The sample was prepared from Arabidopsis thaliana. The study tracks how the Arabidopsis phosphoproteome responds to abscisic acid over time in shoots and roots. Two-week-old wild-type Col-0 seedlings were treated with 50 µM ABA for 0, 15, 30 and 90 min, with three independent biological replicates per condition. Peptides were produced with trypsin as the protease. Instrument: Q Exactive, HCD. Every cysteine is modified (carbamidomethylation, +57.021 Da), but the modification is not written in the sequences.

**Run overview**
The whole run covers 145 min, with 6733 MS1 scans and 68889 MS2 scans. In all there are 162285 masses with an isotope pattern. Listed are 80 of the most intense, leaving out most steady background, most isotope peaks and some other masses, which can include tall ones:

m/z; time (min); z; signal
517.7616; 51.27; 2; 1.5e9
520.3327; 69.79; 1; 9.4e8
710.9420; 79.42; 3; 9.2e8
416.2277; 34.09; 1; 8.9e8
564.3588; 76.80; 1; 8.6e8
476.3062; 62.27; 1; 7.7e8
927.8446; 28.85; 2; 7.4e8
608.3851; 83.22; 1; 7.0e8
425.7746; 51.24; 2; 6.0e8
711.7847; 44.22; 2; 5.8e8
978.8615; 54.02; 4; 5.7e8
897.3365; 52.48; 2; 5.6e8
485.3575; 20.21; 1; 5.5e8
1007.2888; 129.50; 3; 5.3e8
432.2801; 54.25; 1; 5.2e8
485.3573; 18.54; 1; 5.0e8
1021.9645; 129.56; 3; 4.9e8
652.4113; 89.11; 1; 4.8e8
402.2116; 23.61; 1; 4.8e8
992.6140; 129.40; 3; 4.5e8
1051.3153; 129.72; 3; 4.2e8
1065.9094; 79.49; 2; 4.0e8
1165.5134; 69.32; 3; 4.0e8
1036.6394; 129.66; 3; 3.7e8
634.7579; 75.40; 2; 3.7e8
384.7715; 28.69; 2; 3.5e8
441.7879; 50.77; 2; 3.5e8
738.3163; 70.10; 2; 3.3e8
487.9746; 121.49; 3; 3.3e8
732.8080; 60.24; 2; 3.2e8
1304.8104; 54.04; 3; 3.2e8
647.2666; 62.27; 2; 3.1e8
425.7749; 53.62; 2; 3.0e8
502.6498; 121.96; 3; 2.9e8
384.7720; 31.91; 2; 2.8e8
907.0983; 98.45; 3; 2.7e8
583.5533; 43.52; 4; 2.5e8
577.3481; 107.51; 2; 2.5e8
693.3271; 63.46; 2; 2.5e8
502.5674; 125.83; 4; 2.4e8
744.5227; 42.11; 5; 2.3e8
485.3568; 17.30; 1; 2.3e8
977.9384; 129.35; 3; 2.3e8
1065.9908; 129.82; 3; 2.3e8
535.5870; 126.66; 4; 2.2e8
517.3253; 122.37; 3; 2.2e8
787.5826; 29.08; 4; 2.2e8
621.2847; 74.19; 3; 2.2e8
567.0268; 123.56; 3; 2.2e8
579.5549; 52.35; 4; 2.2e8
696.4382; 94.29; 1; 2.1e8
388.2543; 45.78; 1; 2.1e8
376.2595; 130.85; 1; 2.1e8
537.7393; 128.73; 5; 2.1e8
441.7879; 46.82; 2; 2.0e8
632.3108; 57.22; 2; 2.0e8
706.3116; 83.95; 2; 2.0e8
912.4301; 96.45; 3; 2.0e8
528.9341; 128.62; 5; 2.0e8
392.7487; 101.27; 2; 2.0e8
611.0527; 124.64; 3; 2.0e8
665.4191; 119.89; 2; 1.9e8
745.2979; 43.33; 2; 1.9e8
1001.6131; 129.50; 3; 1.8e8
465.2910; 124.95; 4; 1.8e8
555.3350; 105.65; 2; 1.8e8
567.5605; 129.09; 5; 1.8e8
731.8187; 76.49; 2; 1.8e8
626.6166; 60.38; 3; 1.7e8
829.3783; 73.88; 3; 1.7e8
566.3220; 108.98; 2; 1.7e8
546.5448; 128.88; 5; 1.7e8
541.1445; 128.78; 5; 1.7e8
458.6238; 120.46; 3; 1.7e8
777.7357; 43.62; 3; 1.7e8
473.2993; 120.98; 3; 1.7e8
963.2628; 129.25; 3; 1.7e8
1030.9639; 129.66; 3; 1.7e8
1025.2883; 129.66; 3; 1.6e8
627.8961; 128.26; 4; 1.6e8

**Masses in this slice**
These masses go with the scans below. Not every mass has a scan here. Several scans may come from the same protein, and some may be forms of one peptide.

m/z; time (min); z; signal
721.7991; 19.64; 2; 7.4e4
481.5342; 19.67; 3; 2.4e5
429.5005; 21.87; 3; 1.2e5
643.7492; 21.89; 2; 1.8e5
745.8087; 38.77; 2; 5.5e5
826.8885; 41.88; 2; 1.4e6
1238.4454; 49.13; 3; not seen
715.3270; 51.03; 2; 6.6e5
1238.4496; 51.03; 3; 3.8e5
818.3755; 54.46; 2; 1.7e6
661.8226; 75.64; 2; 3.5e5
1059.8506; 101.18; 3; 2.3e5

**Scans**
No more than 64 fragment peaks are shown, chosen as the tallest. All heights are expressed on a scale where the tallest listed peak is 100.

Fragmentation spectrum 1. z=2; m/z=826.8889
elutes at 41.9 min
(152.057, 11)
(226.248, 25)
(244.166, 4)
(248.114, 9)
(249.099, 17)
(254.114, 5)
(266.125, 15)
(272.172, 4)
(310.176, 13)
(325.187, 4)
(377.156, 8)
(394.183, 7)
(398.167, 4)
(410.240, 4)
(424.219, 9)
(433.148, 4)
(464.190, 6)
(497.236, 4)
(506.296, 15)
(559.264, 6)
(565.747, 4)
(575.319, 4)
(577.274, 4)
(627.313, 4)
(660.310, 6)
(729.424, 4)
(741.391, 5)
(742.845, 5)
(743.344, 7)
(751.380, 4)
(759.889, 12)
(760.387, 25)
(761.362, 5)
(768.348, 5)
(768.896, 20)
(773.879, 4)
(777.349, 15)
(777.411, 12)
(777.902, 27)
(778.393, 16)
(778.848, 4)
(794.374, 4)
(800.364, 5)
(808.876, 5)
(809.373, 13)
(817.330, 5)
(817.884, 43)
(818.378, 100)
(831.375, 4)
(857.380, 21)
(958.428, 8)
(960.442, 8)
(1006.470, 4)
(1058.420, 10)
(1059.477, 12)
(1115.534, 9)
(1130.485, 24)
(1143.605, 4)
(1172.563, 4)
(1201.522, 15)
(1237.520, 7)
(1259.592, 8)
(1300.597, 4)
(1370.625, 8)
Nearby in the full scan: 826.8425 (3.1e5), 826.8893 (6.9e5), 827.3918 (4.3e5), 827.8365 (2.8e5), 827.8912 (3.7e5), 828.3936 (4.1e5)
Likeliest peptide: QHQSLTTPSS(ph)PVYK (prob. 0.85); else QHQSLTT(ph)PSSPVYK (prob. 0.10); else QHQSLTTPS(ph)SPVYK (prob. 0.05)
The fragments leave the site open.
Source protein: AT5g41810/K16L22_9 (At5g41810, Q9FJ33)
Fragment ions for the first candidate: 248.114 [b(2)-H2O], 249.099 [b(2)-NH3], 266.125 [b(2)], 310.176 [y(2)], 377.156 [b(3)-NH3], 394.183 [b(3)], 464.190 [b(4)-NH3], 506.296 [y(4)], 575.319 [y(5)-H3PO4], 577.274 [b(5)-NH3], 777.902 [precursor-H3PO4^2+], 817.884 [precursor-H2O^2+], 818.378 [precursor-NH3^2+], 857.380 [y(7)], 958.428 [y(8)], 1059.477 [y(9)], 1172.563 [y(10)], 1259.592 [y(11)], 1370.625 [y(12)-NH3]

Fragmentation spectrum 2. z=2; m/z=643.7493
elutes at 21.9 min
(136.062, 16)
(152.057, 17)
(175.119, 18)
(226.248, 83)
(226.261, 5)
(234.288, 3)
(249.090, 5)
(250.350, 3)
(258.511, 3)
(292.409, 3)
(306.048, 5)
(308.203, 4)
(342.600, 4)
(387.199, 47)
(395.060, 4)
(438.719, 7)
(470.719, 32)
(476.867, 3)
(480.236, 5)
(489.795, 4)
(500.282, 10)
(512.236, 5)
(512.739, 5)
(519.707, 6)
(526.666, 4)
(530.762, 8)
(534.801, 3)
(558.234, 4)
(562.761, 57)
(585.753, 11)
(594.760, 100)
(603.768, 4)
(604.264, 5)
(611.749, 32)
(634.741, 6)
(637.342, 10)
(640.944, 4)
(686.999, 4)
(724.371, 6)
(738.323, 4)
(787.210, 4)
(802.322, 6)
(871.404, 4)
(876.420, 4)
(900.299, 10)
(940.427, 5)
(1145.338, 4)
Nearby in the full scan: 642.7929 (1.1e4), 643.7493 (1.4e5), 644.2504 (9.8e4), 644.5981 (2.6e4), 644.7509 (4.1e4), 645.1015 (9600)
Likeliest peptide: TM(ox)S(ph)M(ox)SHLPDR (prob. 0.99)
Source protein: AT5g41810/K16L22_9 (At5g41810, Q9FJ33)
Fragment ions: 175.119 [y(1)], 249.090 [b(2)], 387.199 [y(3)], 470.719 [y(8)-H3PO4^2+], 500.282 [y(4)], 519.707 [y(8)^2+], 594.760 [precursor-H3PO4^2+], 611.749 [precursor-CH4SO^2+], 634.741 [precursor-H2O^2+], 637.342 [y(5)], 724.371 [y(6)], 787.210 [b(6)], 802.322 [b(7)-H3PO4], 871.404 [y(7)], 900.299 [b(7)], 940.427 [y(8)-H3PO4]

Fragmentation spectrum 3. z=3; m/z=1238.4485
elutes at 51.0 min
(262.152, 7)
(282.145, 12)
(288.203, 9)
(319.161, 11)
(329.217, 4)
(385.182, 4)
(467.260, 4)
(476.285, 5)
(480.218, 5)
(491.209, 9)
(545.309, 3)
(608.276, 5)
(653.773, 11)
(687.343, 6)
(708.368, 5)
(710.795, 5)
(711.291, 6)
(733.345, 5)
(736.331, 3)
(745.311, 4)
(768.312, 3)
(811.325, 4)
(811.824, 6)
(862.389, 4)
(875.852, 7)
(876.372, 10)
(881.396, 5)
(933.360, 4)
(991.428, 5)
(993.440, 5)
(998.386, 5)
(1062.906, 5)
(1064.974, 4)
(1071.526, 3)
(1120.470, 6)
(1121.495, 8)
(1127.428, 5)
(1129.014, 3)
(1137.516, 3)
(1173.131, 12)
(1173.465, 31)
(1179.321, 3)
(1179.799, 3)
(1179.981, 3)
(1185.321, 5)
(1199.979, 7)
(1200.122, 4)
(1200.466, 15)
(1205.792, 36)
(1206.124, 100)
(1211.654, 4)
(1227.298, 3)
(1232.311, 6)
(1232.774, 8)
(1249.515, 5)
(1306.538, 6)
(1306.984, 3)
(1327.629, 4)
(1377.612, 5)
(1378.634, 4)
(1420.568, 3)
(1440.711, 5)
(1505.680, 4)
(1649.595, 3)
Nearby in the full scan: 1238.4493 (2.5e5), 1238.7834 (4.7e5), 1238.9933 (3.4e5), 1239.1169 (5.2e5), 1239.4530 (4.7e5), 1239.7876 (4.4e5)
Likeliest peptide: KVTFS(ph)YS(ph)EDEDEEEDESNNGEEEENKGDGDK (prob. 0.95)
Source protein: At5g12410 (At5g12410, Q94CK1)
Fragment ions: 319.161 [y(3)], 329.217 [b(3)], 476.285 [b(4)], 491.209 [y(5)], 545.309 [b(5)-H3PO4], 653.773 [y(12)^2+], 708.368 [b(6)-H3PO4], 710.795 [y(13)^2+], 711.291 [y(13)^2+ 13C], 733.345 [y(7)], 811.325 [y(15)^2+], 811.824 [y(15)^2+ 13C], 862.389 [y(8)], 875.852 [y(16)^2+], 933.360 [y(17)^2+], 991.428 [y(9)], 1120.470 [y(10)], 1205.792 [precursor-H3PO4^3+], 1206.124 [precursor-H3PO4^3+ 13C], 1232.774 [precursor-NH3^3+], 1249.515 [y(11)], 1306.538 [y(12)], 1420.568 [y(13)]

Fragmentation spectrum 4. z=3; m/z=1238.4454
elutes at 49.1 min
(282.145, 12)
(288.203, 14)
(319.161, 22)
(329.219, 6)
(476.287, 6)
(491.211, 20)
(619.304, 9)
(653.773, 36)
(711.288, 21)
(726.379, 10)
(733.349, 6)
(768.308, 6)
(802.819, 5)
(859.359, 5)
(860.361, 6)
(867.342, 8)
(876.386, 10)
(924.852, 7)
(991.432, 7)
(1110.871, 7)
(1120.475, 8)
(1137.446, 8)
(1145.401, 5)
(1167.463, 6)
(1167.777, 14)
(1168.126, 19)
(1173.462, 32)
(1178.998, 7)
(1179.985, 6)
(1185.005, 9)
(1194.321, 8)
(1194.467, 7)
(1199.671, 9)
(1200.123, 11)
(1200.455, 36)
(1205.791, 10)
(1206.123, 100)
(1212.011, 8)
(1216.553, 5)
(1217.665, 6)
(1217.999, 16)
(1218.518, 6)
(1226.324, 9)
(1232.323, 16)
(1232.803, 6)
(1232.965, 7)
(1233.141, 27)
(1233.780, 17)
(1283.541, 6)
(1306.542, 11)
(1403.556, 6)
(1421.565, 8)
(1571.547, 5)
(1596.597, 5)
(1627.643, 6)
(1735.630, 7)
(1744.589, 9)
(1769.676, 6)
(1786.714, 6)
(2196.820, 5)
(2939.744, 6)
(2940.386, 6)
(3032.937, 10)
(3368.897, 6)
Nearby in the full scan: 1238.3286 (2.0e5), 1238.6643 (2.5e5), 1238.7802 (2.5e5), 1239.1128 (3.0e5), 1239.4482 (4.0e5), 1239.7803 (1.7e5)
Same precursor as scan 3, but 2 min earlier. A modification may sit on another residue here, which would move the fragments between the two sites. The peaks in common include scan 3's b(4), y(3), y(5), y(7), y(9), y(10), y(12) and y(12)^2+.
Likeliest peptide: KVTFSYS(ph)EDEDEEEDES(ph)NNGEEEENKGDGDK (prob. 0.80); else KVTFS(ph)YSEDEDEEEDES(ph)NNGEEEENKGDGDK (prob. 0.05)
The fragments leave the site open.
Source protein: At5g12410 (At5g12410, Q94CK1)
Fragment ions for the first candidate: 319.161 [y(3)], 329.219 [b(3)], 476.287 [b(4)], 491.211 [y(5)], 619.304 [y(6)], 653.773 [y(12)^2+], 726.379 [b(6)], 733.349 [y(7)], 991.432 [y(9)], 1120.475 [y(10)], 1137.446 [b(9)], 1205.791 [precursor-H3PO4^3+], 1283.541 [b(11)-H3PO4], 1306.542 [y(12)], 1403.556 [y(13)-NH3]

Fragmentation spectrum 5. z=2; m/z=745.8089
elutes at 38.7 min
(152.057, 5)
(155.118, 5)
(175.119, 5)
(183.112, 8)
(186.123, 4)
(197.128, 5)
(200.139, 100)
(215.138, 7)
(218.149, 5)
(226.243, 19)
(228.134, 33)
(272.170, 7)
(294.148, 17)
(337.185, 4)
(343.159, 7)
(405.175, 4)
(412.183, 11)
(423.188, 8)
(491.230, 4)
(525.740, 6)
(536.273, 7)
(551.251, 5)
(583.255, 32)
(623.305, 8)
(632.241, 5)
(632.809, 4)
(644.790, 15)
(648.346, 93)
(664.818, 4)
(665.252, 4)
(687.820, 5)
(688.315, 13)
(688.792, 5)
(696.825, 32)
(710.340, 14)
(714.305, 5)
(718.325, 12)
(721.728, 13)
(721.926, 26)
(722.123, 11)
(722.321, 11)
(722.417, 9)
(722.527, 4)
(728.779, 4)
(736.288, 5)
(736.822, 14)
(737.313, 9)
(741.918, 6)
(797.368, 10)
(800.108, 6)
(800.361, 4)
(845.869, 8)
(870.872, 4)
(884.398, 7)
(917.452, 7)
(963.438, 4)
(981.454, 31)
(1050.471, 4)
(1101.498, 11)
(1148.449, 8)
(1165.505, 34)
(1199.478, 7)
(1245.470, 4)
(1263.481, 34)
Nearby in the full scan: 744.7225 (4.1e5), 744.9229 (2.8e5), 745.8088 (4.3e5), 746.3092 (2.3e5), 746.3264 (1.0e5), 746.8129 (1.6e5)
Likeliest peptide: NIDS(ph)PSSSSLEM(ox)K (prob. 0.99)
Source protein: AT5g41810/K16L22_9 (At5g41810, Q9FJ33)
Fragment ions: 200.139 [a(2)], 228.134 [b(2)], 294.148 [y(2)], 343.159 [b(3)], 405.175 [y(3)-H2O], 412.183 [b(4)-H3PO4], 423.188 [y(3)], 491.230 [y(9)^2+], 525.740 [y(10)-H3PO4^2+], 536.273 [y(4)], 583.255 [y(11)-H3PO4^2+], 623.305 [y(5)], 632.241 [y(11)^2+], 688.792 [y(12)^2+], 696.825 [precursor-H3PO4^2+], 710.340 [y(6)], 797.368 [y(7)], 884.398 [y(8)], 917.452 [y(9)-CH4SO], 963.438 [y(9)-H2O], 981.454 [y(9)], 1050.471 [y(10)-H3PO4], 1148.449 [y(10)], 1165.505 [y(11)-H3PO4], 1199.478 [y(11)-CH4SO], 1245.470 [y(11)-H2O], 1263.481 [y(11)]

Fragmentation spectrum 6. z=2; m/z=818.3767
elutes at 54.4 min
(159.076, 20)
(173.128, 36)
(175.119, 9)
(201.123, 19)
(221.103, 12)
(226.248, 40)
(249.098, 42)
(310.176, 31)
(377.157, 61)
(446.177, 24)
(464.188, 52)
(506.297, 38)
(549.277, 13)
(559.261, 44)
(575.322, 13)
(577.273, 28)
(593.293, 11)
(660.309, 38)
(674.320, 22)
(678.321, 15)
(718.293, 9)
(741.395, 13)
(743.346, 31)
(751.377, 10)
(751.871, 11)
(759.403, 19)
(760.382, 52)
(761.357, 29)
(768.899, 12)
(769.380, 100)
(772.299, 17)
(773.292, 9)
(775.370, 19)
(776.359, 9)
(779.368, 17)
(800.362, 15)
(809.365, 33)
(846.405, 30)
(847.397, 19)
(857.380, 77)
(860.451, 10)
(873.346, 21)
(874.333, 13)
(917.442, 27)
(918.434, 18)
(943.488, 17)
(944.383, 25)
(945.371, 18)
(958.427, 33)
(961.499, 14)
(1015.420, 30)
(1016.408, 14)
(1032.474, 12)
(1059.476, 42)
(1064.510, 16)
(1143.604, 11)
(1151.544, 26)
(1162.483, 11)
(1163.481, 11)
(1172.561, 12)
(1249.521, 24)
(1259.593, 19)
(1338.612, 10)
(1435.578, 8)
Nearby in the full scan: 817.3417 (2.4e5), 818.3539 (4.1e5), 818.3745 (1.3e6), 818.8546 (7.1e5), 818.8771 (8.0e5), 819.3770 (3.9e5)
Against scan 1, the neutral mass is about 17.02 Da lighter. The peaks in common include scan 1's y(2), y(4), y(7), y(8), y(9), y(10) and y(11). Shifted by that mass: scan 1's b(2) to 249.098, b(3) to 377.157.
Likeliest peptide: (pyro)-QHQSLTTPSS(ph)PVYK (prob. 0.95)
Source protein: AT5g41810/K16L22_9 (At5g41810, Q9FJ33)
Fragment ions: 173.128 [int(SL-CO)], 201.123 [int(SL)], 221.103 [a(2)], 249.098 [b(2)], 310.176 [y(2)], 377.157 [b(3)], 446.177 [b(4)-H2O], 464.188 [b(4)], 506.297 [y(4)], 549.277 [a(5)], 559.261 [b(5)-H2O], 575.322 [y(5)-H3PO4], 577.273 [b(5)], 660.309 [b(6)-H2O], 678.321 [b(6)], 751.377 [a(7)], 759.403 [y(7)-H3PO4], 761.357 [b(7)-H2O], 769.380 [precursor-H3PO4^2+], 779.368 [b(7)], 809.365 [precursor-H2O^2+], 857.380 [y(7)], 860.451 [y(8)-H3PO4], 958.427 [y(8)], 961.499 [y(9)-H3PO4], 1032.474 [b(10)-H3PO4], 1059.476 [y(9)], 1172.561 [y(10)], 1259.593 [y(11)]

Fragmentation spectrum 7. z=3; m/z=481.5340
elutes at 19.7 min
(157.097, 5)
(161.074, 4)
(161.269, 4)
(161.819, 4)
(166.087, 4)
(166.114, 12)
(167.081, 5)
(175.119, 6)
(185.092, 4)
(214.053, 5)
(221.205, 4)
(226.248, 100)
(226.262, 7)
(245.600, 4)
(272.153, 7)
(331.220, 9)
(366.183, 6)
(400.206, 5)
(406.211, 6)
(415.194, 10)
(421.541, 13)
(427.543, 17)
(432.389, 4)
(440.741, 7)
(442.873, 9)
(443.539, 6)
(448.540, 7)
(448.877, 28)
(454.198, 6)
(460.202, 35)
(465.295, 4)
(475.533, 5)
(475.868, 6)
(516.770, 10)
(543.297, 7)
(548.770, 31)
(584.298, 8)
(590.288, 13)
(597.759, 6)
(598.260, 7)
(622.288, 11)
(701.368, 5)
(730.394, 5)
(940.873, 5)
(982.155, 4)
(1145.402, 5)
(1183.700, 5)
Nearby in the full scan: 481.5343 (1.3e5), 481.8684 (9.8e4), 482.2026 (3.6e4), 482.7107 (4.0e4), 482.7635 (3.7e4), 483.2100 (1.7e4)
Compared with scan 2, this peptide measures about 156.10 Da heavier. The peaks in common include that scan's y(1). Shifted by that mass, divided by the ion's charge: that scan's y(3) to 543.297 (y(4) here), y(8)^2+ to 597.759 (y(9)^2+ here).
Likeliest peptide: TM(ox)S(ph)M(ox)SHLPDRR (prob. 0.95)
Source protein: AT5g41810/K16L22_9 (At5g41810, Q9FJ33)
Fragment ions: 166.114 [y(2)^2+], 175.119 [y(1)], 185.092 [b(2)-CH4SO], 272.153 [y(4)^2+], 331.220 [y(2)], 440.741 [y(7)^2+], 448.877 [precursor-H3PO4^3+], 460.202 [precursor-CH4SO^3+], 475.533 [precursor-H2O^3+], 475.868 [precursor-H2O^3+ 13C], 543.297 [y(4)], 548.770 [y(9)-H3PO4^2+], 597.759 [y(9)^2+], 598.260 [y(9)^2+ 13C], 622.288 [y(10)-H3PO4^2+]

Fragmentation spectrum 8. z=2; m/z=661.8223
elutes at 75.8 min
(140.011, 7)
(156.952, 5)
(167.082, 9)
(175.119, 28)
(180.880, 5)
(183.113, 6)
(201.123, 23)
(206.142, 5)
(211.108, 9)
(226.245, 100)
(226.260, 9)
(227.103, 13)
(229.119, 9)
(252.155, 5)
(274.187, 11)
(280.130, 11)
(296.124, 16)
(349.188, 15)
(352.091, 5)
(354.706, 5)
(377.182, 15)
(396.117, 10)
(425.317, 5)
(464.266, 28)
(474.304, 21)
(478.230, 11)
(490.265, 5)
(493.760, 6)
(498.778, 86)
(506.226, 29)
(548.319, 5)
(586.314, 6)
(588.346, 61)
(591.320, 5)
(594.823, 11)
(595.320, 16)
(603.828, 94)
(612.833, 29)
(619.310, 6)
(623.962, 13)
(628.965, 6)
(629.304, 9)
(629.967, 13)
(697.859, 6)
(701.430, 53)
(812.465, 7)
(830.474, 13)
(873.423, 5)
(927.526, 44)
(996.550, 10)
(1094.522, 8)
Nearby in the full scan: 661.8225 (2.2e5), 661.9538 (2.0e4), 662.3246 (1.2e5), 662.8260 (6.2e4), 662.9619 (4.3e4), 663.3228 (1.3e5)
Likeliest peptide: EVS(ph)PEINSLVR (prob. 0.99)
Source protein: AT5g41810/K16L22_9 (At5g41810, Q9FJ33)
Fragment ions: 175.119 [y(1)], 201.123 [a(2)], 211.108 [b(2)-H2O], 227.103 [int(PE)], 229.119 [b(2)], 274.187 [y(2)], 396.117 [b(3)], 464.266 [y(8)^2+], 474.304 [y(4)], 498.778 [y(9)-H3PO4^2+], 588.346 [y(5)], 612.833 [precursor-H3PO4^2+], 701.430 [y(6)], 812.465 [y(7)-H2O], 830.474 [y(7)], 927.526 [y(8)], 996.550 [y(9)-H3PO4], 1094.522 [y(9)]

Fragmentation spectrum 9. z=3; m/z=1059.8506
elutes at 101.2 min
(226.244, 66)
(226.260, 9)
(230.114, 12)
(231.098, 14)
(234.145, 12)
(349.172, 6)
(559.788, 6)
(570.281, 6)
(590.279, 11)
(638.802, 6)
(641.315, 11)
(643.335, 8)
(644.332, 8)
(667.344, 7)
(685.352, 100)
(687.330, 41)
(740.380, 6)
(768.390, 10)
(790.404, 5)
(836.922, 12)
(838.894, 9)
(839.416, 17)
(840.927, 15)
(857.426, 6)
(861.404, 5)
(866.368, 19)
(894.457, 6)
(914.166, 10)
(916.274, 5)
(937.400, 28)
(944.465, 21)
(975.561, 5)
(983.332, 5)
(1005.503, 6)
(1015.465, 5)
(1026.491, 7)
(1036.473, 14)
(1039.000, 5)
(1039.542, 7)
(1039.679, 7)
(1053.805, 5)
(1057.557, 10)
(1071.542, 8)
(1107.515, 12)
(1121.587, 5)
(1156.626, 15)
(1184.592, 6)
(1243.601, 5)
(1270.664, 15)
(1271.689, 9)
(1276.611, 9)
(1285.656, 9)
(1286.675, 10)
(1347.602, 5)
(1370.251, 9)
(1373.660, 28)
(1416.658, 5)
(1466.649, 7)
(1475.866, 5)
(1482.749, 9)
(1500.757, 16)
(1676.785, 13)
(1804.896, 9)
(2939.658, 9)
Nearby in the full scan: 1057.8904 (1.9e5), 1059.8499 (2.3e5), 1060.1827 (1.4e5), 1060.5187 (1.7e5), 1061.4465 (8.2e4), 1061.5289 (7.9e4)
Likeliest peptide: ISGVSAEGSGVIVEGSAPITEEAVAT(ph)PPAADSK selected as M+1 (prob. 0.90)
Source protein: Elongation factor 1-delta 1 (At1g30230, P48006)
Fragment ions: 231.098 [int(TE)], 234.145 [y(2)], 349.172 [y(3)], 570.281 [y(6)-H2O], 641.315 [int(PITEEA)], 644.332 [b(7)], 667.344 [y(7)-H2O], 685.352 [y(7)], 768.390 [y(8)-H3PO4], 838.894 [y(16)^2+], 839.416 [y(9)-H3PO4], 866.368 [y(8)], 937.400 [y(9)], 944.465 [b(11)], 1036.473 [y(10)], 1039.542 [b(12)-H2O], 1057.557 [b(12)], 1107.515 [y(11)], 1156.626 [b(13)], 1285.656 [b(14)], 1347.602 [y(13)-H2O], 1466.649 [y(14)], 1482.749 [b(17)-H2O], 1500.757 [b(17)], 1676.785 [y(16)]

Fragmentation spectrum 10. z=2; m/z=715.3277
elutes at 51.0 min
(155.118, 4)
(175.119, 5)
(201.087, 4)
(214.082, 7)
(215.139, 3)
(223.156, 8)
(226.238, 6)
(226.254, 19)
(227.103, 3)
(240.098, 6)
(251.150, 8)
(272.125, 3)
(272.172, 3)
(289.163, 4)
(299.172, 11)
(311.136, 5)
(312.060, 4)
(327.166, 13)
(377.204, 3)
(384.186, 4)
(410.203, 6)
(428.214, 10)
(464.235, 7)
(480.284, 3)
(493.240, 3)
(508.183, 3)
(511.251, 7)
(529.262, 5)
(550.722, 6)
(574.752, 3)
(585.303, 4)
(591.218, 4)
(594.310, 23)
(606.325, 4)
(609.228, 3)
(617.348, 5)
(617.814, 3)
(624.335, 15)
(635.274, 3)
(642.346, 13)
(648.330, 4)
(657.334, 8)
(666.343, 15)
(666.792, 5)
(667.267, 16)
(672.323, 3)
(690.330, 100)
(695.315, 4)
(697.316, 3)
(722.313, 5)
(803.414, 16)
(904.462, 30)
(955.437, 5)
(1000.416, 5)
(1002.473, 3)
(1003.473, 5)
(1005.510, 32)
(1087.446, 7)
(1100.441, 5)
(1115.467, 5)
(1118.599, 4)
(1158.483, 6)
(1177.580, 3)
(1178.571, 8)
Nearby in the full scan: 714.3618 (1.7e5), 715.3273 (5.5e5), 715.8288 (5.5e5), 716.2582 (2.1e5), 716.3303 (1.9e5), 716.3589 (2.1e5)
Likeliest peptide: SGS(ph)LTTIPESTEK (prob. 0.85); else S(ph)GSLTTIPESTEK (prob. 0.15)
The fragments leave the site open.
Source protein: AT5g41810/K16L22_9 (At5g41810, Q9FJ33)
Fragment ions for the first candidate: 214.082 [b(3)-H3PO4], 215.139 [int(LT)], 227.103 [int(PE)], 312.060 [b(3)], 327.166 [b(4)-H3PO4], 377.204 [y(3)], 428.214 [b(5)-H3PO4], 464.235 [y(4)], 508.183 [b(5)-H2O], 529.262 [b(6)-H3PO4], 594.310 [y(11)-H3PO4^2+], 609.228 [b(6)-H2O], 642.346 [b(7)-H3PO4], 666.343 [precursor-H3PO4^2+], 672.323 [y(6)-H2O], 690.330 [y(6)], 722.313 [b(7)-H2O], 803.414 [y(7)], 904.462 [y(8)], 1005.510 [y(9)], 1118.599 [y(10)]

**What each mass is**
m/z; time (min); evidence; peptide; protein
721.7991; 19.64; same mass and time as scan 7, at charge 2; TM(ox)S(ph)M(ox)SHLPDRR; AT5g41810/K16L22_9 (Q9FJ33)
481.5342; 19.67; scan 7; TM(ox)S(ph)M(ox)SHLPDRR; AT5g41810/K16L22_9 (Q9FJ33)
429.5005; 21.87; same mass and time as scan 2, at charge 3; TM(ox)S(ph)M(ox)SHLPDR; AT5g41810/K16L22_9 (Q9FJ33)
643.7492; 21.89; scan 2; TM(ox)S(ph)M(ox)SHLPDR; AT5g41810/K16L22_9 (Q9FJ33)
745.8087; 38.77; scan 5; NIDS(ph)PSSSSLEM(ox)K; AT5g41810/K16L22_9 (Q9FJ33)
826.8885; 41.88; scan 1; QHQSLTTPSS(ph)PVYK (site uncertain); AT5g41810/K16L22_9 (Q9FJ33)
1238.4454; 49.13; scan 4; KVTFSYS(ph)EDEDEEEDES(ph)NNGEEEENKGDGDK (site uncertain); At5g12410 (Q94CK1)
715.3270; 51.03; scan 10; SGS(ph)LTTIPESTEK (site uncertain); AT5g41810/K16L22_9 (Q9FJ33)
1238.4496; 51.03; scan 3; KVTFS(ph)YS(ph)EDEDEEEDESNNGEEEENKGDGDK; At5g12410 (Q94CK1)
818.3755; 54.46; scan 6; (pyro)-QHQSLTTPSS(ph)PVYK; AT5g41810/K16L22_9 (Q9FJ33)
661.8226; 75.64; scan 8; EVS(ph)PEINSLVR; AT5g41810/K16L22_9 (Q9FJ33)
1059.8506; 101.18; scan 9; ISGVSAEGSGVIVEGSAPITEEAVAT(ph)PPAADSK selected as M+1; At1g30230

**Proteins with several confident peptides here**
- Scans 1, 2, 5, 6, 7, 8 and 10: 6 peptides of AT5g41810/K16L22_9 (At5g41810, Q9FJ33). These scans cover residues 66-78, 153-163, 215-228 and 247-270 of its 288 residues.